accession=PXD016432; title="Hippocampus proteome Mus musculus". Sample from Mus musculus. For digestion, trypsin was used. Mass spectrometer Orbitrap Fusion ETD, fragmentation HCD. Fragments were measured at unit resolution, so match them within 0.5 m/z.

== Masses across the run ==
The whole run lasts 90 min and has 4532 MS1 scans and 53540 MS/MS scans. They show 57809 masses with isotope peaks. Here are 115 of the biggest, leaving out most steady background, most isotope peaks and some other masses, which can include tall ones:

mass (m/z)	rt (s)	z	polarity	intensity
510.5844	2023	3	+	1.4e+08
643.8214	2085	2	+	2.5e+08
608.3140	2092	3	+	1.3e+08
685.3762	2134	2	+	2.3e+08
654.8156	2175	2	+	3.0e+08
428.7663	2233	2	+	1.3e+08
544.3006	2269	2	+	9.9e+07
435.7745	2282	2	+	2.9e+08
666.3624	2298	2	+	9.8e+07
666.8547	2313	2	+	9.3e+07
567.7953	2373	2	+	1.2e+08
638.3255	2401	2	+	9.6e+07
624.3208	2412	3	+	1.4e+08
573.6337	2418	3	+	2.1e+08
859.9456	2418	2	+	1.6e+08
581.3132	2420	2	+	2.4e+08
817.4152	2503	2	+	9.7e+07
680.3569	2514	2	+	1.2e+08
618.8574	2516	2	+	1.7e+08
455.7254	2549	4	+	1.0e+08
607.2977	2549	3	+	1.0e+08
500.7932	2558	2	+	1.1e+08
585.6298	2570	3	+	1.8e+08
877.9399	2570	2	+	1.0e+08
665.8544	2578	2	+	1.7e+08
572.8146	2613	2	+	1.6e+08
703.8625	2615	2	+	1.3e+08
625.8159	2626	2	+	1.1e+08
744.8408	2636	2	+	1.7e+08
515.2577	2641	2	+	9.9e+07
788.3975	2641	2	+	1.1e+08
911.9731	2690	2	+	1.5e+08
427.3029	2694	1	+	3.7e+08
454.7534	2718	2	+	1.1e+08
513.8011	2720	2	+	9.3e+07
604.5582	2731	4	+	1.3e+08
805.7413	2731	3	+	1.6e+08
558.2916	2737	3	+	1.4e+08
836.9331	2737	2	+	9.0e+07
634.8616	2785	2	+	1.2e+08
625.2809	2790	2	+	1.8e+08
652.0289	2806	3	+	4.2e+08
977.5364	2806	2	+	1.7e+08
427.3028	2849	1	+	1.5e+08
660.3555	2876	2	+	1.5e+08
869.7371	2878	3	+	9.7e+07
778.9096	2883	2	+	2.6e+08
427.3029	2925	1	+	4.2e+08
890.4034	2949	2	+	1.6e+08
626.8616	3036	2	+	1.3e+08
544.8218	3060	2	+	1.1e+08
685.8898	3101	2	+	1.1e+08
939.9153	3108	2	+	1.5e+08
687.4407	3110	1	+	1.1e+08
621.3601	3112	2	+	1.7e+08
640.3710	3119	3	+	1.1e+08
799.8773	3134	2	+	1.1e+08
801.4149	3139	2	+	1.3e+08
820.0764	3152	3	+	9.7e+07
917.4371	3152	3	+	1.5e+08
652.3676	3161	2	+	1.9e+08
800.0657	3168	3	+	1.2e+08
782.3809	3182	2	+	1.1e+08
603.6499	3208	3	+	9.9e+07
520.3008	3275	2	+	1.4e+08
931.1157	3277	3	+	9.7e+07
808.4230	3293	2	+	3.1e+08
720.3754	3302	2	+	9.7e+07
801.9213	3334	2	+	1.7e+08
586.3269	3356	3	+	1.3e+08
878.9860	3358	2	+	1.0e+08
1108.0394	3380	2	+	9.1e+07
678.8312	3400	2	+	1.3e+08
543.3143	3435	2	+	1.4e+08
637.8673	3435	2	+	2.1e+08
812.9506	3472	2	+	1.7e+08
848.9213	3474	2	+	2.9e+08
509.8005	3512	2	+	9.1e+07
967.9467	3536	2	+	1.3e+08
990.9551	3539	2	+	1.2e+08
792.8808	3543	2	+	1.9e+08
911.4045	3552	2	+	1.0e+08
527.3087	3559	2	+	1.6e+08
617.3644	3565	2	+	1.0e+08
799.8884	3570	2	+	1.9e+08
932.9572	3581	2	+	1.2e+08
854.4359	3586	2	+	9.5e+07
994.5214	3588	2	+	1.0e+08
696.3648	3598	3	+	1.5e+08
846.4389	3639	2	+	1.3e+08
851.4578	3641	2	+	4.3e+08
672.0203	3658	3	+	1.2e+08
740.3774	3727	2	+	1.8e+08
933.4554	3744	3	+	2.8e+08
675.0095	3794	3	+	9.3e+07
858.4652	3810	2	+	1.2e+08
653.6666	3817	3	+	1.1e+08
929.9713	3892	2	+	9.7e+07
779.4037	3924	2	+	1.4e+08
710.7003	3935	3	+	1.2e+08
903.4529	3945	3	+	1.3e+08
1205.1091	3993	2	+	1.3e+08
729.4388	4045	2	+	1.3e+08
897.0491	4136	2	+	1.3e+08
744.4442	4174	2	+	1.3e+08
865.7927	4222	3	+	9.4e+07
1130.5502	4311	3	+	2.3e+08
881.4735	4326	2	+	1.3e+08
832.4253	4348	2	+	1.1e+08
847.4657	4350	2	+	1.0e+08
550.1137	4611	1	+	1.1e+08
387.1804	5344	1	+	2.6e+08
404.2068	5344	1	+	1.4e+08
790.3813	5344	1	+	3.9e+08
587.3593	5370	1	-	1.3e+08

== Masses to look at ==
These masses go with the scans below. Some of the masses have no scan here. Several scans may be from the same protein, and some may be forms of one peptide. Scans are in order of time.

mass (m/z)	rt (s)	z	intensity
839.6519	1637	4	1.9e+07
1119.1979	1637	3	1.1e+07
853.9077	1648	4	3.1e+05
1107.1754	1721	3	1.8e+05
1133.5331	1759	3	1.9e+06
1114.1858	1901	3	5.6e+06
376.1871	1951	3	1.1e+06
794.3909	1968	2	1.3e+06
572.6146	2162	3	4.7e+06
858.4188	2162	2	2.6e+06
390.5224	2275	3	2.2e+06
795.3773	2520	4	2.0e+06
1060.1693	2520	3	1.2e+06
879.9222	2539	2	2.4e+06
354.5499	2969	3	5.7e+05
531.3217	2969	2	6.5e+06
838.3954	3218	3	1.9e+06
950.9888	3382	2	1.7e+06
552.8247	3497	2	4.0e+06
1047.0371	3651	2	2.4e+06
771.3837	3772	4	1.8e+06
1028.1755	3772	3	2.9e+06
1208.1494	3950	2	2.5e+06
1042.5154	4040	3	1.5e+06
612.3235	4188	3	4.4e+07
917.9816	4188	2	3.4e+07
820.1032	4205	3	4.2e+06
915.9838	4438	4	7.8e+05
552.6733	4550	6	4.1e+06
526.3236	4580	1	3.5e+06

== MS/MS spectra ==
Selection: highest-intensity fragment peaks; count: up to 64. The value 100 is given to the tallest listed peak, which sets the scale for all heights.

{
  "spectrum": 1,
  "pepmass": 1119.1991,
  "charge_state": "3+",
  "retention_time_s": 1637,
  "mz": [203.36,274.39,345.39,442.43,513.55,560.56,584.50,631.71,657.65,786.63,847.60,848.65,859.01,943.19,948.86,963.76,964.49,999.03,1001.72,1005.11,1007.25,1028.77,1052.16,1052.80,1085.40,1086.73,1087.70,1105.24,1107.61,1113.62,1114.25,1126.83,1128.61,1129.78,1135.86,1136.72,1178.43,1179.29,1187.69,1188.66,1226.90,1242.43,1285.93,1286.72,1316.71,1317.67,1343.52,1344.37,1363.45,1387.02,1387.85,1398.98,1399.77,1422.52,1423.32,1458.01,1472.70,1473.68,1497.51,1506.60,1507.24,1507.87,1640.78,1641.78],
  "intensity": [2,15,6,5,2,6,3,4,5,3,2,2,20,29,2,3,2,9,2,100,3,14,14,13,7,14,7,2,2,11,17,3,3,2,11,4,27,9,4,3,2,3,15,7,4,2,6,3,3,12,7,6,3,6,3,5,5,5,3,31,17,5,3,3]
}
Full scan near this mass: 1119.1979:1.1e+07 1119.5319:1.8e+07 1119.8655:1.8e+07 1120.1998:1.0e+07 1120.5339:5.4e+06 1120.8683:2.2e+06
ID: SDAAPAASDSKPSSAEPAPSSKETPAASEAPSSAAK
P(correct): 0.99
Other contenders: none
From: Brain acid soluble protein 1 (Basp1, Q91XV3)
Explained peaks: {"560.56": "y6", "631.71": "y7 +A", "847.60": "y9 +SE", "1086.73": "y12 +PAA", "1187.69": "y13 +T", "1316.71": "y14 +E", "1007.25": "y21 2+", "1178.43": "y25 2+", "1242.43": "y26 2+ +K", "1285.93": "y27 2+ +S", "1343.52": "y28 2+ +D", "1387.02": "y29 2+ +S", "1422.52": "y30 2+ +A", "1458.01": "y31 2+ +A", "1506.60": "y32 2+ +P", "1052.16": "y34 3+ +AA", "203.36": "b2 +SD", "274.39": "b3 +A", "345.39": "b4 +A", "442.43": "b5 +P", "513.55": "b6 +A", "584.50": "b7 +A", "786.63": "b9 +SD", "1001.72": "b11 +SK", "1472.70": "b16", "1640.78": "b18 +PA", "1085.40": "b23 2+", "1135.86": "b24 2+ +T", "1363.45": "b29 2+", "1398.98": "b30 2+ +A", "1497.51": "y32-H2O 2+", "1126.83": "b24-H2O 2+", "1113.62": "precursor-H2O 3+", "1087.70": "y12 isotope", "1188.66": "y13 isotope", "1317.67": "y14 isotope", "1473.68": "b16 isotope", "1641.78": "b18 isotope"}

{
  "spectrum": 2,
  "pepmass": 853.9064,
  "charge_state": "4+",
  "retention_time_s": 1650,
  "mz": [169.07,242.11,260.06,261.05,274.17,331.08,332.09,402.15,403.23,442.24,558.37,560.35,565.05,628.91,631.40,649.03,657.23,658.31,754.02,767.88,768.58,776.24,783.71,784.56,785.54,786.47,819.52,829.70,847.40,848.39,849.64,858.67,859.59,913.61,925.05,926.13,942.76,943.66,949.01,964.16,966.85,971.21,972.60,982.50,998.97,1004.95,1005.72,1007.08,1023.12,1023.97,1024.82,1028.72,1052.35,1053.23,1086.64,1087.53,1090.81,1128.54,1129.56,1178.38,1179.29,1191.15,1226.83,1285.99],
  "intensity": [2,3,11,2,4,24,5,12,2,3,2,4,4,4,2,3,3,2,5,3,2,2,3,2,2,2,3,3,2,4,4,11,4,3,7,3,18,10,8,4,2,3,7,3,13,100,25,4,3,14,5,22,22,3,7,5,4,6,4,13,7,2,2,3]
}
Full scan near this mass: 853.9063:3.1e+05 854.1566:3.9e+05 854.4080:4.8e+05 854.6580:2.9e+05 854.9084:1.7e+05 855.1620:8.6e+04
ID: [+57.0215]-SDAAPAASDSKPSSAEPAPSSKETPAASEAPSSAAK
P(correct): 0.35
Other contenders: none
From: Brain acid soluble protein 1 (Basp1, Q91XV3), if the peptide is right
Explained peaks: {"560.35": "y6", "631.40": "y7 +A", "847.40": "y9 +SE", "858.67": "y18 2+", "1007.08": "y21 2+ +EPA", "1178.38": "y25 2+", "1004.95": "y32 3+", "260.06": "b2 +[+57.0215]-SD", "331.08": "b3 +A", "402.15": "b4 +A", "242.11": "b2-H2O", "942.76": "y20 2+ or y30-H2O 3+", "403.23": "b4 isotope"}

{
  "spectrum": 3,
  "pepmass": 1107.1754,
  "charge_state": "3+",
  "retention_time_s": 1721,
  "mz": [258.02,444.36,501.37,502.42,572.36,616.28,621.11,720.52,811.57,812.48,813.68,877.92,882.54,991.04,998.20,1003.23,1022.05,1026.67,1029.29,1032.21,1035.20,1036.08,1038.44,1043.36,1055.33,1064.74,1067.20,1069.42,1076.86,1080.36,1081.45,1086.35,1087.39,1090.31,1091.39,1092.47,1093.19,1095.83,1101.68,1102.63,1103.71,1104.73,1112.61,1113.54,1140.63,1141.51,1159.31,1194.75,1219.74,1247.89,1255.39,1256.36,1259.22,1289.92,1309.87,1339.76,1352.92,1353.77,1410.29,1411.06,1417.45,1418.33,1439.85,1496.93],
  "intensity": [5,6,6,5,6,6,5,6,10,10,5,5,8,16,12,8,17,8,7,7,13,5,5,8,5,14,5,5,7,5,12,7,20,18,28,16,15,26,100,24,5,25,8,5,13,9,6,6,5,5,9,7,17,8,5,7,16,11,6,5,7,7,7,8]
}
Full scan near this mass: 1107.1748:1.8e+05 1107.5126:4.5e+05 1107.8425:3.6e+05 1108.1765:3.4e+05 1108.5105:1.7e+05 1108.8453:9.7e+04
ID: AGEASAESTGAADGAAPEEGEAKKTEAPAAAGPEAK and a sodium ion in place of a proton (+21.982 Da), position not fixed by the fragments
P(correct): 0.90
Other contenders: none
From: Brain acid soluble protein 1 (Basp1, Q91XV3)
Explained peaks: {"444.36": "y4", "501.37": "y5 +G", "572.36": "y6 +A", "811.57": "y9 +PAA", "882.54": "y10 +A", "1112.61": "y12 +TE", "621.11": "y13 2+ +K", "1439.85": "y15 +AK", "720.52": "y15 2+", "877.92": "y18 2+ +EGE", "991.04": "y20 2+ +PE", "1026.67": "y21 2+ +A", "1159.31": "y24 2+ +D[+21.9819]GA", "1194.75": "y25 2+ +A", "1352.92": "y29 2+", "1417.45": "y30 2+ +E", "998.20": "y32 3+ +SA", "1064.74": "y34 3+ +EA", "258.02": "b3 +AGE", "616.28": "b7", "1140.63": "b13", "1339.76": "b16 +GAA", "1104.73": "b24 2+", "1219.74": "b26 2+ +TE", "1255.39": "b27 2+ +A", "1410.29": "b31 2+", "1035.20": "b34 3+ +GPE", "1113.54": "y12 isotope", "1141.51": "b13 isotope"}

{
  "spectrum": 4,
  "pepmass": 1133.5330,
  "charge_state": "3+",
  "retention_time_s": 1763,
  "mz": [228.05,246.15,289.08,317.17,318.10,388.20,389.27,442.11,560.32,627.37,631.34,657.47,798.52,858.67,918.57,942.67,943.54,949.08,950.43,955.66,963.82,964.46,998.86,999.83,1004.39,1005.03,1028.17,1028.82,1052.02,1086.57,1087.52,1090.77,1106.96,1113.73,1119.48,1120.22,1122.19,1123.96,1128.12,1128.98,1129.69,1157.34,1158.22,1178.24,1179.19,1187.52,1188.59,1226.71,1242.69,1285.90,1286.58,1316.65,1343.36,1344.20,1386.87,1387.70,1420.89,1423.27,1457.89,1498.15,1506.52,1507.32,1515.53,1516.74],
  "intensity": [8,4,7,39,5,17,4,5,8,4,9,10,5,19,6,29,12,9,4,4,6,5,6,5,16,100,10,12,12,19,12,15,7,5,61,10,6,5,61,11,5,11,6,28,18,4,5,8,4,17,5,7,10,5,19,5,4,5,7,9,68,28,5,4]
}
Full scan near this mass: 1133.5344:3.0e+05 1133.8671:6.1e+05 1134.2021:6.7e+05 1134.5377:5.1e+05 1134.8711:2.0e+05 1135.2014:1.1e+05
Compared with scan 1, this peptide measures about 43.00 Da heavier. Shared peaks include that scan's y14, y25 2+, y27 2+, y28 2+, y29 2+, y31 2+, y32 2+ and y34 3+. Shifted by that mass: that scan's b2 to 246.15, b3 to 317.17, b4 to 388.20, b7 to 627.37, b16 to 1515.53.
ID: [+43.0058]-SDAAPAASDSKPSSAEPAPSSKETPAASEAPSSAAK
P(correct): 0.85
Other contenders: none
From: Brain acid soluble protein 1 (Basp1, Q91XV3)
Explained peaks: {"560.32": "y6", "631.34": "y7 +A", "918.57": "y10 +ASE", "1086.57": "y12 +PA", "1187.52": "y13 +T", "1316.65": "y14 +E", "858.67": "y18 2+", "942.67": "y20 2+ +PA", "1129.69": "y24 2+", "1178.24": "y25 2+ +P", "1285.90": "y27 2+ +SK", "1343.36": "y28 2+ +D", "1386.87": "y29 2+ +S", "1457.89": "y31 2+ +AA", "1506.52": "y32 2+ +P", "1028.17": "y33 3+ +A", "1052.02": "y34 3+ +A", "246.15": "b2 +[+43.0058]-SD", "317.17": "b3 +A", "388.20": "b4 +A", "627.37": "b7 +PAA", "1515.53": "b16", "1157.34": "b24 2+", "228.05": "b2-H2O", "389.27": "b4 isotope", "1087.52": "y12 isotope"}

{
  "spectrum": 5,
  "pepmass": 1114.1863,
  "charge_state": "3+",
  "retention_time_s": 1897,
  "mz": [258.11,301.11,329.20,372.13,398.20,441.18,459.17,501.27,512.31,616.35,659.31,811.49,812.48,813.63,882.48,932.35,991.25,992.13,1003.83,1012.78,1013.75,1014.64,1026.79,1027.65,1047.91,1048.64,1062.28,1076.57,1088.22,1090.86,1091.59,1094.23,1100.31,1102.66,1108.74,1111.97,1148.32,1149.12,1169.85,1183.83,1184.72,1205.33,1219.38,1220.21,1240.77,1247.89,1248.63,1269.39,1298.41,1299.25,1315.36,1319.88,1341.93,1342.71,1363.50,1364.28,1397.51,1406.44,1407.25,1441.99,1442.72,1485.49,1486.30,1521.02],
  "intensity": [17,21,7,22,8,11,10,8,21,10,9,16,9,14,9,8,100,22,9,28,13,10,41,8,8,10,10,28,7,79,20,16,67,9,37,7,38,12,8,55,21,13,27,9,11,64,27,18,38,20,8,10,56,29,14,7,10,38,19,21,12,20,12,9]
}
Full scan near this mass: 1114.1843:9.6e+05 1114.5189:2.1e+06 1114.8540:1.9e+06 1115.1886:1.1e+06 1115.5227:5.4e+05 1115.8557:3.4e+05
ID: [+43.0058]-AGEASAESTGAADGAAPEEGEAKKTEAPAAAGPEAK
P(correct): 0.45
Other contenders: none
From: Brain acid soluble protein 1 (Basp1, Q91XV3), if the peptide is right
Explained peaks: {"501.27": "y5", "811.49": "y9", "882.48": "y10 +A", "1240.77": "y13 +KTE", "813.63": "y17 2+", "991.25": "y20 2+ +PEE", "1026.79": "y21 2+ +A", "1062.28": "y22 2+ +A", "1090.86": "y23 2+ +G", "1148.32": "y24 2+ +D", "1183.83": "y25 2+ +A", "1219.38": "y26 2+ +A", "1247.89": "y27 2+ +G", "1298.41": "y28 2+ +T", "1341.93": "y29 2+ +S", "1406.44": "y30 2+ +E", "1441.99": "y31 2+ +A", "1485.49": "y32 2+ +S", "1521.02": "y33 2+ +A", "301.11": "b3 +[+43.0058]-AGE", "372.13": "b4 +A", "459.17": "b5 +S", "659.31": "b7 +AE", "329.20": "y3-H2O", "932.35": "y30-NH3 3+", "441.18": "b5-H2O", "512.31": "b6-H2O", "812.48": "y9 isotope"}

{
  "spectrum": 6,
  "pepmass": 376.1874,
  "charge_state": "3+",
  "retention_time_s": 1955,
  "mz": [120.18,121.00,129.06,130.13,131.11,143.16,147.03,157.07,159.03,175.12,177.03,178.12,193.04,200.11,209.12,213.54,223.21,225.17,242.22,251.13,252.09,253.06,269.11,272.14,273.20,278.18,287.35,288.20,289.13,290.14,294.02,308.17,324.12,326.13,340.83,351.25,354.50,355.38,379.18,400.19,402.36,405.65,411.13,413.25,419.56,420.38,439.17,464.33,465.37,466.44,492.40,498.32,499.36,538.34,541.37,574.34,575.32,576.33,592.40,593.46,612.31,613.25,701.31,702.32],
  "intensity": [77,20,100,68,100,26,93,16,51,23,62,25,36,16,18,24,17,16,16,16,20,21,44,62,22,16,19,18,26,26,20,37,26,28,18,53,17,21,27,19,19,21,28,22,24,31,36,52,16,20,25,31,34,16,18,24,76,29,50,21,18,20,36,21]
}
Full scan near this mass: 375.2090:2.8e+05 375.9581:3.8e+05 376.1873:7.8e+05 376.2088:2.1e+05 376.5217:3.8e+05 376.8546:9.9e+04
ID: HMGLFDHAAK
P(correct): 0.99
Other contenders: none
From: Isocitrate dehydrogenase [NAD] subunit alpha, mitochondrial (Idh3a, Q9D6R2)
Explained peaks: {"147.03": "y1 +K", "289.13": "y3 +AA", "269.11": "b2 +HM", "326.13": "b3 +G", "439.17": "b4 +L", "701.31": "b6 +FD", "351.25": "b6 2+", "129.06": "y1-H2O", "200.11": "y2-H2O", "251.13": "b2-H2O", "120.18": "imm F", "702.32": "b6 isotope"}

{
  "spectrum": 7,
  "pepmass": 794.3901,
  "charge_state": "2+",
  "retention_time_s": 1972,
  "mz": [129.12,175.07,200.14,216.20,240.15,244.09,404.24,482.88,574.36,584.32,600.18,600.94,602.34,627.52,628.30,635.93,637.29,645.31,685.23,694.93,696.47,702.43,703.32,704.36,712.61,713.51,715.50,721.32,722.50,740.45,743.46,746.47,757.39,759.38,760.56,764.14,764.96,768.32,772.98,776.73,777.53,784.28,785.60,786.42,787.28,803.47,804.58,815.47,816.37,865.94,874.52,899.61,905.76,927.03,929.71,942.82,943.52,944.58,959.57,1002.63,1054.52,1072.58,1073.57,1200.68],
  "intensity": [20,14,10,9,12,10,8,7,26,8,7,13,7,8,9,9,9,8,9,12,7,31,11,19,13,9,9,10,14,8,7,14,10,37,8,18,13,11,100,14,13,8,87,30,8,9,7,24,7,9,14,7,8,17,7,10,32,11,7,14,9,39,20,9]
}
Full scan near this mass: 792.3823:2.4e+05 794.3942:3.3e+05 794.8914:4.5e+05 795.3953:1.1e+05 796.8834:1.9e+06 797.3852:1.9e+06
ID: QQEEAQAVAAASAASR
P(correct): 0.90
Other contenders: none
From: Sodium channel protein type 3 subunit alpha (Scn3a, A2ASI5)
Explained peaks: {"175.07": "y1 +R", "404.24": "y4 +AAS", "704.36": "y8", "803.47": "y9 +V", "874.52": "y10 +A", "1002.63": "y11 +Q", "244.09": "y2-H2O", "240.15": "b2-NH3", "696.47": "b6-H2O", "768.32": "b7-NH3", "757.39": "a7", "785.60": "precursor-H2O 2+"}

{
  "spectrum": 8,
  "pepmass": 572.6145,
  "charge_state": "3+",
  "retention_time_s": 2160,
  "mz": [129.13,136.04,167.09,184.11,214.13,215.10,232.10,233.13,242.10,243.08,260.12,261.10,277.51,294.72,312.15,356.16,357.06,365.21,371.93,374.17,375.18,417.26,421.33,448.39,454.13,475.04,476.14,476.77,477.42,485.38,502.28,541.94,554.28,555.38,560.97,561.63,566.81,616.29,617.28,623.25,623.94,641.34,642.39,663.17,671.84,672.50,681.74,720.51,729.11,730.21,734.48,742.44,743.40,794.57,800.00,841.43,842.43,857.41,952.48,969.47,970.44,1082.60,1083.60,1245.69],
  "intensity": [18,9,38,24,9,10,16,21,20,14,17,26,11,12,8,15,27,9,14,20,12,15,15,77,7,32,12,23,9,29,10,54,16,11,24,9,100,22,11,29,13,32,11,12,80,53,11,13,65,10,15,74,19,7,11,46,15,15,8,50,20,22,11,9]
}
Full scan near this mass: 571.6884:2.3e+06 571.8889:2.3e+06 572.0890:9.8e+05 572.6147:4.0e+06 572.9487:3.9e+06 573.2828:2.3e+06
ID: QMNPYIQVTSHQNR
P(correct): 0.99
Other contenders: none
From: Ubiquitin-like modifier-activating enzyme 1 (Uba1, Q02053)
Explained peaks: {"417.26": "y3 +QNR", "554.28": "y4 +H", "641.34": "y5 +S", "742.44": "y6 +T", "371.93": "y6 2+", "841.43": "y7 +V", "421.33": "y7 2+", "969.47": "y8 +Q", "485.38": "y8 2+", "1082.60": "y9 +I", "541.94": "y9 2+", "1245.69": "y10 +Y", "671.84": "y11 2+ +P", "448.39": "y11 3+", "729.11": "y12 2+ +N", "794.57": "y13 2+ +M", "260.12": "b2 +QM", "374.17": "b3 +N", "312.15": "y5-H2O 2+", "952.48": "y8-NH3", "242.10": "b2-H2O", "356.16": "b3-H2O", "454.13": "b4-NH3", "616.29": "b5-H2O", "857.41": "b7-H2O", "232.10": "a2", "623.25": "y10 2+ or y5-H2O", "566.81": "precursor-H2O 3+", "136.04": "imm Y", "642.39": "y5 isotope", "743.40": "y6 isotope", "842.43": "y7 isotope", "970.44": "y8 isotope", "1083.60": "y9 isotope"}

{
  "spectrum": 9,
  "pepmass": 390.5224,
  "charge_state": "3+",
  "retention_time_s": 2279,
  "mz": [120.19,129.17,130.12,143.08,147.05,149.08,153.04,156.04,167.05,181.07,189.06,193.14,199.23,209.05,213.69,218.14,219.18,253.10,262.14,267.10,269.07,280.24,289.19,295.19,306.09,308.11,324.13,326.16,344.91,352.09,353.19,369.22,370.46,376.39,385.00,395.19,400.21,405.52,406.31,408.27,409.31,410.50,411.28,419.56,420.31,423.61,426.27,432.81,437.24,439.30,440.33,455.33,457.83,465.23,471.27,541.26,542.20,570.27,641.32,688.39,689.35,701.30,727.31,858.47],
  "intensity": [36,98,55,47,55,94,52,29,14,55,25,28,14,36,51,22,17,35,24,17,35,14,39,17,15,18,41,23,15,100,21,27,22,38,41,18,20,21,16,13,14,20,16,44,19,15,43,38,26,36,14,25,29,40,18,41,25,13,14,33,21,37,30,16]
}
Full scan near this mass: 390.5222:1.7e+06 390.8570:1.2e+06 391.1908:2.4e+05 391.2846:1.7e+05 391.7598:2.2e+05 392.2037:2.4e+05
Relative to scan 6, this peptide measures about 43.00 Da heavier. The peaks in common include scan 6's y1 and y3. Moved by the same mass: scan 6's b3 to 369.22.
ID: [+43.0058]-HMGLFDHAAK
P(correct): 0.80
Other contenders: none
From: Isocitrate dehydrogenase [NAD] subunit alpha, mitochondrial (Idh3a, Q9D6R2), if the peptide is right
Explained peaks: {"147.05": "y1 +K", "218.14": "y2 +A", "289.19": "y3 +A", "426.27": "y4 +H", "213.69": "y4 2+", "541.26": "y5 +D", "688.39": "y6 +F", "344.91": "y6 2+", "858.47": "y8 +GL", "181.07": "b1 +[+43.0058]-H", "369.22": "b3 +MG", "408.27": "y4-H2O", "306.09": "b5-H2O 2+", "153.04": "a1", "120.19": "imm F"}

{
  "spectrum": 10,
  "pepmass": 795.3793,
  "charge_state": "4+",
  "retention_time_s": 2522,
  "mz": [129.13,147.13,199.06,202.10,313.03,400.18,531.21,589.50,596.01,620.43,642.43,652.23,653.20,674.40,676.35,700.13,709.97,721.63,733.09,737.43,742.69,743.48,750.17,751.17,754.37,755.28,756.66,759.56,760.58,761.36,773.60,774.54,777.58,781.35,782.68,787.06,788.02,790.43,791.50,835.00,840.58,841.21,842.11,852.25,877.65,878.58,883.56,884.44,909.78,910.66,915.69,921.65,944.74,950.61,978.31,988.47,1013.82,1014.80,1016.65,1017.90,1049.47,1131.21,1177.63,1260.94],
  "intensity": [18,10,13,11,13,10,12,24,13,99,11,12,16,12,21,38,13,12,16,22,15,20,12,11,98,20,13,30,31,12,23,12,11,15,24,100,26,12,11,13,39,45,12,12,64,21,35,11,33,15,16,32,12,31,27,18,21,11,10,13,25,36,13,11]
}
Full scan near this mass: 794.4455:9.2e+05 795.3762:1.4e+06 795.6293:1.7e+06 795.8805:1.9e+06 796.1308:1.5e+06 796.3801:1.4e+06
ID: ESNSNQC[+57.0215]VYAAHNSVVIDEC[+57.0215]KVTLAANGK
P(correct): 0.99
Other contenders: none
From: Excitatory amino acid transporter 2 (Slc1a2, P43006)
Explained peaks: {"147.13": "y1 +K", "674.40": "y7", "773.60": "y8 +V", "596.01": "y11 2+ +EC[+57.0215]K", "709.97": "y13 2+ +ID", "759.56": "y14 2+ +V", "909.78": "y17 2+ +NSV", "978.31": "y18 2+ +H", "1013.82": "y19 2+ +A", "676.35": "y19 3+", "1049.47": "y20 2+ +A", "700.13": "y20 3+", "754.37": "y21 3+ +Y", "787.06": "y22 3+ +V", "840.58": "y23 3+ +C[+57.0215]", "950.61": "y26 3+ +SNQ", "988.47": "y27 3+ +N", "129.13": "y1-H2O", "199.06": "b2-H2O", "313.03": "b3-H2O", "400.18": "b4-H2O", "883.56": "y24 3+ or y9-H2O", "774.54": "y8 isotope"}

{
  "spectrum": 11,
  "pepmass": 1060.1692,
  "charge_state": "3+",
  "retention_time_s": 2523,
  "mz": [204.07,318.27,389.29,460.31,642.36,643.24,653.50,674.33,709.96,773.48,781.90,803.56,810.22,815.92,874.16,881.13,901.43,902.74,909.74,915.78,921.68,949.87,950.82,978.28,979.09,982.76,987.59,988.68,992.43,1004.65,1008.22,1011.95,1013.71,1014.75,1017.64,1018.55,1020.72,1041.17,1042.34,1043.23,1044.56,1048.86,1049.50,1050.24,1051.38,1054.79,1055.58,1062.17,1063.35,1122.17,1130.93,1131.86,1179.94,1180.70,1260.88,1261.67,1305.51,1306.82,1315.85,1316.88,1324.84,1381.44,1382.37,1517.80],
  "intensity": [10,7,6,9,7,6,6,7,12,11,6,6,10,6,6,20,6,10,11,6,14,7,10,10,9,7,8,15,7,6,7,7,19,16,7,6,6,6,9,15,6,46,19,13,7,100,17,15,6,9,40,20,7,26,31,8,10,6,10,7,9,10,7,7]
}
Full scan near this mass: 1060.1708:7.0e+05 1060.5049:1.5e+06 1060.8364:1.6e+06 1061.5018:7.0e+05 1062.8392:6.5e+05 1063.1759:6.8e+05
The same neutral mass as scan 10, at another charge and at about the same time. The peaks in common include that scan's y7, y8, y13 2+, y17 2+, y18 2+ and y19 2+.
ID: ESNSNQC[+57.0215]VYAAHNSVVIDEC[+57.0215]KVTLAANGK
P(correct): 0.99
Other contenders: none
From: Excitatory amino acid transporter 2 (Slc1a2, P43006)
Explained peaks: {"204.07": "y2 +GK", "318.27": "y3 +N", "389.29": "y4 +A", "460.31": "y5 +A", "674.33": "y7 +TL", "773.48": "y8 +V", "1305.51": "y12", "653.50": "y12 2+", "709.96": "y13 2+ +I", "1517.80": "y14 +V", "909.74": "y17 2+ +NSV", "978.28": "y18 2+ +H", "1013.71": "y19 2+ +A", "1048.86": "y20 2+ +A", "1130.93": "y21 2+ +Y", "1381.44": "y25 2+", "781.90": "b14 2+", "881.13": "b16 2+ +VV", "1044.56": "y10-NH3", "1004.65": "y19-H2O 2+", "642.36": "b6-H2O"}

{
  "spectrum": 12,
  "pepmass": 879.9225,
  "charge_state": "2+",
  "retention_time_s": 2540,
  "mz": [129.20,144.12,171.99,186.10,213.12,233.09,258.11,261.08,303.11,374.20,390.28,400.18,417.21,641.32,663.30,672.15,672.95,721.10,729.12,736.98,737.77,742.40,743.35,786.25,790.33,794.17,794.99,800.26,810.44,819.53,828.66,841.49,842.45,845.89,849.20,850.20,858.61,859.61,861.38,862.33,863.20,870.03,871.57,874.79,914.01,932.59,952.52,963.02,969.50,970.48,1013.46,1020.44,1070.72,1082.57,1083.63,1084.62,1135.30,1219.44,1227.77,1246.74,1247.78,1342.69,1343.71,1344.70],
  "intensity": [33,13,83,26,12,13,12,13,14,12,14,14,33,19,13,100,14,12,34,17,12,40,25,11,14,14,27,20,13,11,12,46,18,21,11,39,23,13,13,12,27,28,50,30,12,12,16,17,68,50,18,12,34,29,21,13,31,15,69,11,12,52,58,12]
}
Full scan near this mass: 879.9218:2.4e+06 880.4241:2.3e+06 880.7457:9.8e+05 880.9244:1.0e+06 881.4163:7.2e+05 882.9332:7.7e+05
Compared with scan 8, this peptide measures about 43.01 Da heavier. Recurring here: that scan's y5, y6, y7, y8, y9 and y12 2+. Moved by the same mass: scan 8's b2 to 303.11.
ID: [+43.0058]-QMNPYIQVTSHQNR
P(correct): 0.90
Other contenders: none
From: Ubiquitin-like modifier-activating enzyme 1 (Uba1, Q02053)
Explained peaks: {"641.32": "y5", "742.40": "y6 +T", "841.49": "y7 +V", "969.50": "y8 +Q", "1082.57": "y9 +I", "1342.69": "y11 +PY", "729.12": "y12 2+ +N", "171.99": "b1 +[+43.0058]-Q", "303.11": "b2 +M", "790.33": "b6", "144.12": "a1", "400.18": "b3-NH3 or y3-NH3", "417.21": "y3 or b3", "672.15": "y11 2+ or b11 2+", "743.35": "y6 isotope", "842.45": "y7 isotope", "970.48": "y8 isotope", "1083.63": "y9 isotope"}

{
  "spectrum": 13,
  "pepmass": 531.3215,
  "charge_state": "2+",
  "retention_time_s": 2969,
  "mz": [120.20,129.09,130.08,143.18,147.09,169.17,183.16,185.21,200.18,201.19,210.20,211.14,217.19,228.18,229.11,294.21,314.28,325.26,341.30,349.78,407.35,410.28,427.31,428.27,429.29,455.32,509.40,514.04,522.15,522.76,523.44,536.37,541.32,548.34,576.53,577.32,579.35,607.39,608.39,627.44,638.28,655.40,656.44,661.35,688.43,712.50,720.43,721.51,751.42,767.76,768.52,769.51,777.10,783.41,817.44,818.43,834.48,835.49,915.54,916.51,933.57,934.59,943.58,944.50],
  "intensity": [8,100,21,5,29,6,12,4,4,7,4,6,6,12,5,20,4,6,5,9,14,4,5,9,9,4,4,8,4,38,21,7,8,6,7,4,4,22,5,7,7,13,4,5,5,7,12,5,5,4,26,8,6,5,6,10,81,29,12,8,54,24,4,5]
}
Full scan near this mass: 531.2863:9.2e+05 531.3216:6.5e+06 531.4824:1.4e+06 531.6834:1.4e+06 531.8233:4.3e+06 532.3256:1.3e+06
ID: KVNLAELFK
P(correct): 0.99
Other contenders: none
From: Peroxiredoxin-5, mitochondrial (Prdx5, P99029)
Explained peaks: {"147.09": "y1 +K", "294.21": "y2 +F", "407.35": "y3 +L", "536.37": "y4 +E", "607.39": "y5 +A", "720.43": "y6 +L", "834.48": "y7 +N", "933.57": "y8 +V", "228.18": "b2 +KV", "455.32": "b4 +NL", "655.40": "b6 +AE", "768.52": "b7 +L", "915.54": "b8 +F", "129.09": "y1-H2O", "817.44": "y7-NH3", "210.20": "b2-H2O", "211.14": "b2-NH3", "325.26": "b3-NH3", "509.40": "b5-NH3", "638.28": "b6-NH3", "751.42": "b7-NH3", "200.18": "a2", "314.28": "a3", "427.31": "a4", "627.44": "a6", "522.76": "precursor-H2O 2+", "120.20": "imm F", "608.39": "y5 isotope", "656.44": "b6 isotope", "721.51": "y6 isotope", "769.51": "b7 isotope", "835.49": "y7 isotope", "934.59": "y8 isotope"}

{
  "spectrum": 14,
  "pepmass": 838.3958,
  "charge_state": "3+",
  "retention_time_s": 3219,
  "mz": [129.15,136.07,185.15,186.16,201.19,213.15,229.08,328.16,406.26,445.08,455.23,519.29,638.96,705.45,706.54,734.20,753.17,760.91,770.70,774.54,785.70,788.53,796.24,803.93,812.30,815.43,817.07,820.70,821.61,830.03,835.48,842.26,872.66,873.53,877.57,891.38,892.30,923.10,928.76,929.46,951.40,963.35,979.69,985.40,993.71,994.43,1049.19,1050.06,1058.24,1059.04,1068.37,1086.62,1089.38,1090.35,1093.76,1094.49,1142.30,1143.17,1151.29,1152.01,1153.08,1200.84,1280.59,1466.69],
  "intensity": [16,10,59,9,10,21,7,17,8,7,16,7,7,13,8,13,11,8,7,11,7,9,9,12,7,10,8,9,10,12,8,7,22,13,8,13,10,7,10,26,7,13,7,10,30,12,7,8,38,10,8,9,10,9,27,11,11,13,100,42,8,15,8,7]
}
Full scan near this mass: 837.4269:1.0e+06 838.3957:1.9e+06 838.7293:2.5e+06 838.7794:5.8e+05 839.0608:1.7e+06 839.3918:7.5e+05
ID: LVDAEELNYWTC[+57.0215]KGEGEIC[+57.0215]VK
P(correct): 0.99
Other contenders: none
From: Long-chain-fatty-acid--CoA ligase 6 (Acsl6, Q91WC3)
Explained peaks: {"406.26": "y3 +C[+57.0215]VK", "519.29": "y4 +I", "705.45": "y6 +GE", "891.38": "y8 +GE", "1280.59": "y11 +TC[+57.0215]K", "1466.69": "y12 +W", "734.20": "y12 2+", "815.43": "y13 2+ +Y", "872.66": "y14 2+ +N", "928.76": "y15 2+ +L", "993.71": "y16 2+ +E", "1058.24": "y17 2+ +E", "1093.76": "y18 2+ +A", "1151.29": "y19 2+ +D", "1200.84": "y20 2+ +V", "213.15": "b2 +LV", "328.16": "b3 +D", "812.30": "b13 2+", "129.15": "y1-H2O", "229.08": "y2-NH3", "1049.19": "y17-H2O 2+", "185.15": "a2", "136.07": "imm Y", "706.54": "y6 isotope"}

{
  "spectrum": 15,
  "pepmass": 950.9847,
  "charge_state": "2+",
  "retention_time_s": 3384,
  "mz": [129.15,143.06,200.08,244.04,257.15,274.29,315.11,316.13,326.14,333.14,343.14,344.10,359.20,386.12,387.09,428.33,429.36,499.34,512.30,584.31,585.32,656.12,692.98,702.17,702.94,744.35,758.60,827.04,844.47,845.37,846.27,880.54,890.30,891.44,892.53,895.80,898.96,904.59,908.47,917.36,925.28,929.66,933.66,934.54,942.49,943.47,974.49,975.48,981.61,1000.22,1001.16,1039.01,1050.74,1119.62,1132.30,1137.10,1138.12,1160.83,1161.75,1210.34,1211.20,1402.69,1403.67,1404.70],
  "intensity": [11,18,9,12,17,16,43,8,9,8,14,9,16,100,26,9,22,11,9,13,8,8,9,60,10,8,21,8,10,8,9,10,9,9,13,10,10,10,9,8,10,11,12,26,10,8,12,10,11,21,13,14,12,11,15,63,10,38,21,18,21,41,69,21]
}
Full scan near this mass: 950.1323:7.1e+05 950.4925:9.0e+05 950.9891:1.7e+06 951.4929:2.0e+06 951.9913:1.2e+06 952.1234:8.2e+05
ID: [+43.0058]-VGDAIPSVEVFEGEPGKK
P(correct): 0.90
Other contenders: none
From: Peroxiredoxin-5, mitochondrial (Prdx5, P99029)
Explained peaks: {"429.36": "y4", "744.35": "y7 +EGE", "891.44": "y8 +F", "1119.62": "y10 +EV", "1402.69": "y13 +PSV", "702.17": "y13 2+", "758.60": "y14 2+ +I", "143.06": "b1 +[+43.0058]-V", "200.08": "b2 +G", "315.11": "b3 +D", "386.12": "b4 +A", "499.34": "b5 +I", "257.15": "y2-H2O", "387.09": "b4 isotope"}

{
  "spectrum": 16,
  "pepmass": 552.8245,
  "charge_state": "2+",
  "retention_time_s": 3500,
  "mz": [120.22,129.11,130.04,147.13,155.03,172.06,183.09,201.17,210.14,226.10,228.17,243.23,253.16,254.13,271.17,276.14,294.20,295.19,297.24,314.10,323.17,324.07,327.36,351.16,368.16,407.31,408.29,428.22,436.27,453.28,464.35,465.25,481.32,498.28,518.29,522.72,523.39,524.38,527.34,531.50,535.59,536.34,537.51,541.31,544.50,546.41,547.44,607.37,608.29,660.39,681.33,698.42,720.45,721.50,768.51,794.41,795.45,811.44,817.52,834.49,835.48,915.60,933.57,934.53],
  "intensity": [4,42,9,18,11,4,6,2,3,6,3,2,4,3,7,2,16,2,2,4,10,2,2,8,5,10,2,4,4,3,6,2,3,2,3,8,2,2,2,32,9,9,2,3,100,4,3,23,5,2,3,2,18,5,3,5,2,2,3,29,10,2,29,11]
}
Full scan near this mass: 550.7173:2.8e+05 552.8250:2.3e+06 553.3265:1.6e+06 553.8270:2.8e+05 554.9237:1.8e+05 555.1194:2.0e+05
Relative to scan 13, this peptide measures about 43.01 Da heavier. Recurring here: scan 13's y1, y2, y3, y4, y5, y6, y7 and y8. Shifted by that mass: that scan's b2 to 271.17, b4 to 498.28, b6 to 698.42, b7 to 811.44.
ID: [+43.0058]-KVNLAELFK
P(correct): 0.90
Other contenders: none
From: Peroxiredoxin-5, mitochondrial (Prdx5, P99029)
Explained peaks: {"147.13": "y1 +K", "294.20": "y2 +F", "407.31": "y3 +L", "536.34": "y4 +E", "607.37": "y5 +A", "720.45": "y6 +L", "834.49": "y7 +N", "933.57": "y8 +V", "172.06": "b1 +[+43.0058]-K", "271.17": "b2 +V", "498.28": "b4 +NL", "698.42": "b6 +AE", "811.44": "b7 +L", "129.11": "y1-H2O", "276.14": "y2-H2O", "518.29": "y4-H2O", "817.52": "y7-NH3", "915.60": "y8-H2O", "253.16": "b2-H2O", "368.16": "b3-NH3", "481.32": "b4-NH3", "681.33": "b6-NH3", "794.41": "b7-NH3", "243.23": "a2", "120.22": "imm F", "408.29": "y3 isotope", "537.51": "y4 isotope", "608.29": "y5 isotope", "721.50": "y6 isotope", "795.45": "b7-NH3 isotope", "835.48": "y7 isotope", "934.53": "y8 isotope"}

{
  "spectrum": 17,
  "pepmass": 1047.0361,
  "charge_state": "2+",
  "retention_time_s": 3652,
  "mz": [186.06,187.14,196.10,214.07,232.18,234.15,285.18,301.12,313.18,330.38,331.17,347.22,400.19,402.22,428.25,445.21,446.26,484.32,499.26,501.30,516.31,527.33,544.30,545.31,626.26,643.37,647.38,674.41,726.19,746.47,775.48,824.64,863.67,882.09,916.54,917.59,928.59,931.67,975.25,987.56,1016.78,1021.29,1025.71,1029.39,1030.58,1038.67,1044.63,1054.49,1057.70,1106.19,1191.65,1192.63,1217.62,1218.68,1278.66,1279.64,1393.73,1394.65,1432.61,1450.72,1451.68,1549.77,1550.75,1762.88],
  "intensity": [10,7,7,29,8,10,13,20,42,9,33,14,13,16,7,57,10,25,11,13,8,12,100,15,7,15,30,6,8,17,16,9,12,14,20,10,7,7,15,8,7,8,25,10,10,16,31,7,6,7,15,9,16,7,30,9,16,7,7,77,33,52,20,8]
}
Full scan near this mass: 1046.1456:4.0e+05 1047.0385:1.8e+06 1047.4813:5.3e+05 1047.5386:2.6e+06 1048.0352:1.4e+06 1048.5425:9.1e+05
ID: [+43.0058]-TSVNVVGDSFGAGIVYHLSK
P(correct): 0.90
Other contenders: none
From: Excitatory amino acid transporter 2 (Slc1a2, P43006)
Explained peaks: {"234.15": "y2 +SK", "347.22": "y3 +L", "484.32": "y4 +H", "647.38": "y5 +Y", "746.47": "y6 +V", "916.54": "y8 +GI", "987.56": "y9 +A", "1044.63": "y10 +G", "1191.65": "y11 +F", "1278.66": "y12 +S", "1393.73": "y13 +D", "1450.72": "y14 +G", "726.19": "y14 2+", "1549.77": "y15 +V", "775.48": "y15 2+", "1762.88": "y17 +NV", "882.09": "y17 2+", "931.67": "y18 2+ +V", "975.25": "y19 2+ +S", "232.18": "b2 +[+43.0058]-TS", "331.17": "b3 +V", "445.21": "b4 +N", "544.30": "b5 +V", "643.37": "b6 +V", "1432.61": "y14-H2O", "214.07": "b2-H2O", "313.18": "b3-H2O", "428.25": "b4-NH3", "527.33": "b5-NH3", "626.26": "b6-NH3", "1217.62": "b13-NH3", "516.31": "a5", "446.26": "b4 isotope", "545.31": "b5 isotope", "917.59": "y8 isotope", "1192.63": "y11 isotope", "1218.68": "b13-NH3 isotope", "1279.64": "y12 isotope", "1394.65": "y13 isotope", "1451.68": "y14 isotope", "1550.75": "y15 isotope"}

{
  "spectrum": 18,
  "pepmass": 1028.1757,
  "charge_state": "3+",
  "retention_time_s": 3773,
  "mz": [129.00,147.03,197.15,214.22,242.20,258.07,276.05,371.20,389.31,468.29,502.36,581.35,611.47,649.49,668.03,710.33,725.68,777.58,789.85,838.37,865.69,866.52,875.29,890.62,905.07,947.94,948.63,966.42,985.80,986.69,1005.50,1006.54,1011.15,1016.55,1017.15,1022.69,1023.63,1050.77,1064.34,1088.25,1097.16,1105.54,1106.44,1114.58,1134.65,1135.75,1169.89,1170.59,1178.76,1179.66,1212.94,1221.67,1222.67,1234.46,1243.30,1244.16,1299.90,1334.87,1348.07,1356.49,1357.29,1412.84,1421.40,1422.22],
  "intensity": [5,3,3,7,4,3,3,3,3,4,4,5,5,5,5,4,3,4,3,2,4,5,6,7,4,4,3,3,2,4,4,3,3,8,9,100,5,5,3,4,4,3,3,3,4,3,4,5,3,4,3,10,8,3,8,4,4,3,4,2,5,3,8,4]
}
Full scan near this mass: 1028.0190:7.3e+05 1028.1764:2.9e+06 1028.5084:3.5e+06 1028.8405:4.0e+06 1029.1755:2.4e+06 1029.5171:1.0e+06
ID: QLENLEQQKYDDEDISEDIKFLLEK
P(correct): 0.99
Other contenders: none
From: V-type proton ATPase subunit H (Atp6v1h, Q8BVE3)
Explained peaks: {"389.31": "y3 +LEK", "502.36": "y4 +L", "649.49": "y5 +F", "777.58": "y6 +K", "890.62": "y7 +I", "1134.65": "y9 +ED", "1221.67": "y10 +S", "611.47": "y10 2+", "1334.87": "y11 +I", "668.03": "y11 2+", "789.85": "y13 2+ +ED", "986.69": "y16 2+ +YDD", "1050.77": "y17 2+ +K", "1114.58": "y18 2+ +Q", "1178.76": "y19 2+ +Q", "1243.30": "y20 2+ +E", "1299.90": "y21 2+ +L", "1421.40": "y23 2+ +EN", "242.20": "b2 +QL", "371.20": "b3 +E", "1097.16": "b18 2+", "468.29": "b4-NH3", "581.35": "b5-NH3", "710.33": "b6-NH3", "214.22": "a2", "1135.75": "y9 isotope", "1222.67": "y10 isotope"}

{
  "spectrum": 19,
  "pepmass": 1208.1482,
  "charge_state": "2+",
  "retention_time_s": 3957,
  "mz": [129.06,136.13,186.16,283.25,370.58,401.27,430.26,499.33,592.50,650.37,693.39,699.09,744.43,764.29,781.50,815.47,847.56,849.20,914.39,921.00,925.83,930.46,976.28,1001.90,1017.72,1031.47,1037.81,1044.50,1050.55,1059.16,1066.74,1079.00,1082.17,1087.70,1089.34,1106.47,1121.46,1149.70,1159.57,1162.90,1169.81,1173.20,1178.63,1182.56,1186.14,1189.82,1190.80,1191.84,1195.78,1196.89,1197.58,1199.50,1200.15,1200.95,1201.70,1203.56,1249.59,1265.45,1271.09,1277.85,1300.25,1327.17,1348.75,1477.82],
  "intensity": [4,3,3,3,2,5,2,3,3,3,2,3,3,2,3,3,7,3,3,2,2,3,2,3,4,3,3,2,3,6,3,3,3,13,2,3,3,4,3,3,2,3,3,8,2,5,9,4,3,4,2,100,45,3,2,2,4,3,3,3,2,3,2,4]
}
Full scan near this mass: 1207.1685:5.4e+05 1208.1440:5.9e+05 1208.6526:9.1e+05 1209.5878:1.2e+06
ID: QLGPGKKNDEVSSLDAFLDLIR
P(correct): 0.90
Other contenders: none
From: Excitatory amino acid transporter 2 (Slc1a2, P43006)
Explained peaks: {"401.27": "y3 +LIR", "847.56": "y7", "1348.75": "y12", "1477.82": "y13 +E", "1059.16": "y19 2+", "1087.70": "y20 2+ +G", "499.33": "y4-NH3", "1050.55": "b10-NH3", "1149.70": "b11-NH3", "1199.50": "precursor-H2O 2+"}

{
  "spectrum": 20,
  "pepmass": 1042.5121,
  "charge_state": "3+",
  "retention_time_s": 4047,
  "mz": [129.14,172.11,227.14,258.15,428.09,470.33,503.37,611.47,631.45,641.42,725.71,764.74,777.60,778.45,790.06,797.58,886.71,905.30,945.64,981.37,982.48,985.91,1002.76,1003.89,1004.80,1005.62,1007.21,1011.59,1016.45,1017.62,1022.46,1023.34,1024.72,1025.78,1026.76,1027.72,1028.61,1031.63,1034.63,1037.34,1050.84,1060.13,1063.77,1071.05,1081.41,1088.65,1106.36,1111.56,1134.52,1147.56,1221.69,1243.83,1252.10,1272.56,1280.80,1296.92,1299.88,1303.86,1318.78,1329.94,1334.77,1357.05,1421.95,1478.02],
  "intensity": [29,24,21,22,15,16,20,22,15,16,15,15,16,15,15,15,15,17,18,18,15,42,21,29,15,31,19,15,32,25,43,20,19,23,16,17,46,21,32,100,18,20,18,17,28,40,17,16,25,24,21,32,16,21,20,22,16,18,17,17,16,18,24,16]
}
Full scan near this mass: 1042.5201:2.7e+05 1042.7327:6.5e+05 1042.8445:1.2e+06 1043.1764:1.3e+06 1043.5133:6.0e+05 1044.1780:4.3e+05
Compared with scan 18, the neutral mass is about 43.01 Da heavier. Shared peaks include that scan's y6, y9, y10, y10 2+, y11, y13 2+, y17 2+ and y21 2+.
ID: [+43.0058]-QLENLEQQKYDDEDISEDIKFLLEK
P(correct): 0.90
Other contenders: none
From: V-type proton ATPase subunit H (Atp6v1h, Q8BVE3)
Explained peaks: {"777.60": "y6", "1005.62": "y8 +DI", "503.37": "y8 2+", "1134.52": "y9 +E", "1221.69": "y10 +S", "611.47": "y10 2+", "1334.77": "y11 +I", "725.71": "y12 2+ +D", "790.06": "y13 2+ +E", "905.30": "y15 2+ +DD", "1050.84": "y17 2+ +KY", "1299.88": "y21 2+", "1357.05": "y22 2+ +N", "1478.02": "y24 2+ +LE", "172.11": "b1 +[+43.0058]-Q", "641.42": "b5", "129.14": "y1-H2O", "258.15": "y2-H2O", "631.45": "y5-H2O", "1303.86": "b21-H2O 2+"}

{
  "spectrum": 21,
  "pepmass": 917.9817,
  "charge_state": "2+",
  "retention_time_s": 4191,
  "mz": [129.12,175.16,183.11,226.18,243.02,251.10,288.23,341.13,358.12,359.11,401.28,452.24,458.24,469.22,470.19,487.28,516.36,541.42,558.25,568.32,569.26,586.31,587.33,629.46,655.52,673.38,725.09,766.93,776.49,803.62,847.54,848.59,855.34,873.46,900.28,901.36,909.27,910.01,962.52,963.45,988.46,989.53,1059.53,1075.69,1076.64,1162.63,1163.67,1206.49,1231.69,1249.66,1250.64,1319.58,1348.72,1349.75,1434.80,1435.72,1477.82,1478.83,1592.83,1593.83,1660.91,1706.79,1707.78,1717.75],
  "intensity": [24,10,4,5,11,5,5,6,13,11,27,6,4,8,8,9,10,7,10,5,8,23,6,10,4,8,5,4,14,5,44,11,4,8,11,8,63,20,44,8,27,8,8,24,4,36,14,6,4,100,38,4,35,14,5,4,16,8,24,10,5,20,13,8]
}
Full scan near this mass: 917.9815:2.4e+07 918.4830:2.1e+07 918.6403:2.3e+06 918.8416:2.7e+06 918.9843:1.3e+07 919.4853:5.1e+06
Compared with scan 19, this peptide measures about 580.33 Da lighter. Shared peaks include that scan's y3, y7, y12 and y13.
ID: KNDEVSSLDAFLDLIR
P(correct): 0.99
Other contenders: none
From: Excitatory amino acid transporter 2 (Slc1a2, P43006)
Explained peaks: {"175.16": "y1 +R", "288.23": "y2 +I", "401.28": "y3 +L", "516.36": "y4 +D", "629.46": "y5 +L", "776.49": "y6 +F", "847.54": "y7 +A", "962.52": "y8 +D", "1075.69": "y9 +L", "1162.63": "y10 +S", "1249.66": "y11 +S", "1348.72": "y12 +V", "1477.82": "y13 +E", "1592.83": "y14 +D", "1706.79": "y15 +N", "243.02": "b2 +KN", "358.12": "b3 +D", "487.28": "b4 +E", "586.31": "b5 +V", "673.38": "b6 +S", "873.46": "b8 +SL", "988.46": "b9 +D", "1059.53": "b10 +A", "1206.49": "b11 +F", "1319.58": "b12 +L", "1434.80": "b13 +D", "1660.91": "b15 +LI", "1231.69": "y11-H2O", "226.18": "b2-NH3", "341.13": "b3-NH3", "469.22": "b4-H2O", "470.19": "b4-NH3", "568.32": "b5-H2O", "569.26": "b5-NH3", "855.34": "b8-H2O", "558.25": "a5", "909.27": "precursor-H2O 2+", "587.33": "b5 isotope", "848.59": "y7 isotope", "963.45": "y8 isotope", "989.53": "b9 isotope", "1076.64": "y9 isotope", "1163.67": "y10 isotope", "1250.64": "y11 isotope", "1349.75": "y12 isotope", "1435.72": "b13 isotope", "1478.83": "y13 isotope", "1593.83": "y14 isotope", "1707.78": "y15 isotope"}

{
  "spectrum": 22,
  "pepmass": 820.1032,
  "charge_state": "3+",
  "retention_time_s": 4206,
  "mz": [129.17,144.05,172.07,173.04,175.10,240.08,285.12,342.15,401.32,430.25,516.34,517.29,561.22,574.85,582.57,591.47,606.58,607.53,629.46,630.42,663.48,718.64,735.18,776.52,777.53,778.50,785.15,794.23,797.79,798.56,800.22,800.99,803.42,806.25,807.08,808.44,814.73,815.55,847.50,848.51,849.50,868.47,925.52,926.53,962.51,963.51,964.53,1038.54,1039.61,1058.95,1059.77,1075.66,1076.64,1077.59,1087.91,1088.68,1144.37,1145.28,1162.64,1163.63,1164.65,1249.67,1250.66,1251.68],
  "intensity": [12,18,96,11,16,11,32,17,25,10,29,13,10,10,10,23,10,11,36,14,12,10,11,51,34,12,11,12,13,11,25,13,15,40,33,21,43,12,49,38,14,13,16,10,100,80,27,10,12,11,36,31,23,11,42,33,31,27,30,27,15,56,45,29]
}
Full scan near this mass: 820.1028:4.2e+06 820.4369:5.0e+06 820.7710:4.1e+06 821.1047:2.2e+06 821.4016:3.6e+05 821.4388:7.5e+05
Relative to scan 19, this peptide measures about 43.01 Da heavier. Shared peaks include scan 19's y3, y7, y19 2+ and y20 2+.
ID: [+43.0058]-QLGPGKKNDEVSSLDAFLDLIR
P(correct): 0.90
Other contenders: none
From: Excitatory amino acid transporter 2 (Slc1a2, P43006)
Explained peaks: {"175.10": "y1 +R", "401.32": "y3 +LI", "516.34": "y4 +D", "629.46": "y5 +L", "776.52": "y6 +F", "847.50": "y7 +A", "962.51": "y8 +D", "1075.66": "y9 +L", "1162.64": "y10 +S", "1249.67": "y11 +S", "1058.95": "y19 2+", "1087.91": "y20 2+ +G", "1144.37": "y21 2+ +L", "172.07": "b1 +[+43.0058]-Q", "285.12": "b2 +L", "342.15": "b3 +G", "806.25": "b15 2+", "144.05": "a1", "517.29": "y4 isotope", "630.42": "y5 isotope", "1076.64": "y9 isotope", "1163.63": "y10 isotope", "1250.66": "y11 isotope"}

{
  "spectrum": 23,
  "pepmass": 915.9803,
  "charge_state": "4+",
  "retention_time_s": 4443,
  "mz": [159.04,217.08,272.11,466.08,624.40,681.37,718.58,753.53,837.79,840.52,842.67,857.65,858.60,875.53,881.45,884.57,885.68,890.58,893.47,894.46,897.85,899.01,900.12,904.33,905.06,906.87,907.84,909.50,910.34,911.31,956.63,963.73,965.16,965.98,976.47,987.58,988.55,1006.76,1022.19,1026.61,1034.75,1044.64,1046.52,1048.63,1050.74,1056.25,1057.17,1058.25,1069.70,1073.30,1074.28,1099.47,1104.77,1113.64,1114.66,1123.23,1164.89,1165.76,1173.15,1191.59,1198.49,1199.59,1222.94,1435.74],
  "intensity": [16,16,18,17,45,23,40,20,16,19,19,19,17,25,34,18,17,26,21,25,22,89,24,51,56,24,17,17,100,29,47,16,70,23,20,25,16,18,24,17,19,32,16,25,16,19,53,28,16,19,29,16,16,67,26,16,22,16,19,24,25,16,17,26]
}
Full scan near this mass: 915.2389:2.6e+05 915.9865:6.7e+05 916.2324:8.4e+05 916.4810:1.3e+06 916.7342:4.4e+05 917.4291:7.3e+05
ID: VVQGHQQLDSYKNGFLNLALPFFGFSEPLAAPR
P(correct): 0.90
Other contenders: none
From: Ubiquitin-like modifier-activating enzyme 1 (Uba1, Q02053)
Explained peaks: {"272.11": "y2 +PR", "624.40": "y6", "753.53": "y7 +E", "840.52": "y8 +S", "987.58": "y9 +F", "1044.64": "y10 +G", "1191.59": "y11 +F", "1435.74": "y13 +PF", "718.58": "y13 2+", "890.58": "b8", "965.16": "b17 2+", "1057.17": "b19 2+ +LA", "1113.64": "b20 2+ +L", "1026.61": "y10-H2O", "899.01": "b16-H2O 2+", "1104.77": "b20-H2O 2+"}

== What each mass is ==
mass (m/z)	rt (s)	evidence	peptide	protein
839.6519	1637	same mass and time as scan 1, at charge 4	SDAAPAASDSKPSSAEPAPSSKETPAASEAPSSAAK	Basp1
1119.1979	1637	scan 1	SDAAPAASDSKPSSAEPAPSSKETPAASEAPSSAAK	Basp1
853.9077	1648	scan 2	[+57.0215]-SDAAPAASDSKPSSAEPAPSSKETPAASEAPSSAAK (only a guess)	Basp1, if the peptide is right
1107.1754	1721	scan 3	AGEASAESTGAADGAAPEEGEAKKTEAPAAAGPEAK, carrying a sodium ion in place of a proton (+21.982 Da) at an undetermined site	Basp1
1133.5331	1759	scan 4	[+43.0058]-SDAAPAASDSKPSSAEPAPSSKETPAASEAPSSAAK	Basp1
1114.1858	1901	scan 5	[+43.0058]-AGEASAESTGAADGAAPEEGEAKKTEAPAAAGPEAK (only a guess)	Basp1, if the peptide is right
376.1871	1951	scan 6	HMGLFDHAAK	Idh3a
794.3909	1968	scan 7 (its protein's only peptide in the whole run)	QQEEAQAVAAASAASR	Scn3a (rests on one peptide)
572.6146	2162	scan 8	QMNPYIQVTSHQNR	Uba1
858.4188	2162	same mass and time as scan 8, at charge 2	QMNPYIQVTSHQNR	Uba1
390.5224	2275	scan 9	[+43.0058]-HMGLFDHAAK (uncertain)	Idh3a, if the peptide is right
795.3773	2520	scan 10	ESNSNQC[+57.0215]VYAAHNSVVIDEC[+57.0215]KVTLAANGK	Slc1a2
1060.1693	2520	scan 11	ESNSNQC[+57.0215]VYAAHNSVVIDEC[+57.0215]KVTLAANGK	Slc1a2
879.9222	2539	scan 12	[+43.0058]-QMNPYIQVTSHQNR	Uba1
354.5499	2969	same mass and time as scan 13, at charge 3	KVNLAELFK	Prdx5
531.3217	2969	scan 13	KVNLAELFK	Prdx5
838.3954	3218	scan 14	LVDAEELNYWTC[+57.0215]KGEGEIC[+57.0215]VK	Acsl6
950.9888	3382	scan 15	[+43.0058]-VGDAIPSVEVFEGEPGKK	Prdx5
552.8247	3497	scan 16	[+43.0058]-KVNLAELFK	Prdx5
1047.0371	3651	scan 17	[+43.0058]-TSVNVVGDSFGAGIVYHLSK	Slc1a2
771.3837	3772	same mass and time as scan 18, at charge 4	QLENLEQQKYDDEDISEDIKFLLEK	Atp6v1h
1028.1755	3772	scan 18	QLENLEQQKYDDEDISEDIKFLLEK	Atp6v1h
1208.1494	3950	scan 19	QLGPGKKNDEVSSLDAFLDLIR	Slc1a2
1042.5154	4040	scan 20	[+43.0058]-QLENLEQQKYDDEDISEDIKFLLEK	Atp6v1h
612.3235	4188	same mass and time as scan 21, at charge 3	KNDEVSSLDAFLDLIR	Slc1a2
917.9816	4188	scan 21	KNDEVSSLDAFLDLIR	Slc1a2
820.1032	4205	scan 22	[+43.0058]-QLGPGKKNDEVSSLDAFLDLIR	Slc1a2
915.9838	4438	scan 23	VVQGHQQLDSYKNGFLNLALPFFGFSEPLAAPR	Uba1
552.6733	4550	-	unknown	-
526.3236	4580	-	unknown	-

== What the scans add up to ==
- Scans 1, 3 and 4: 2 peptides of Brain acid soluble protein 1 (Basp1, Q91XV3). These scans cover residues 124-195 of its 226 residues. Scans 2 and 5 may belong here too.
- Scans 8, 12 and 23: 2 peptides of Ubiquitin-like modifier-activating enzyme 1 (Uba1, Q02053). These scans cover residues 538-551 and 912-944 of its 1058 residues.
- Scans 10, 11, 17, 19, 21 and 22: 4 peptides of Excitatory amino acid transporter 2 (Slc1a2, P43006). These scans cover residues 152-173, 478-497 and 529-557 of its 572 residues.
- Scans 13, 15 and 16: 2 peptides of Peroxiredoxin-5, mitochondrial (Prdx5, P99029). These scans cover residues 54-79 of its 210 residues.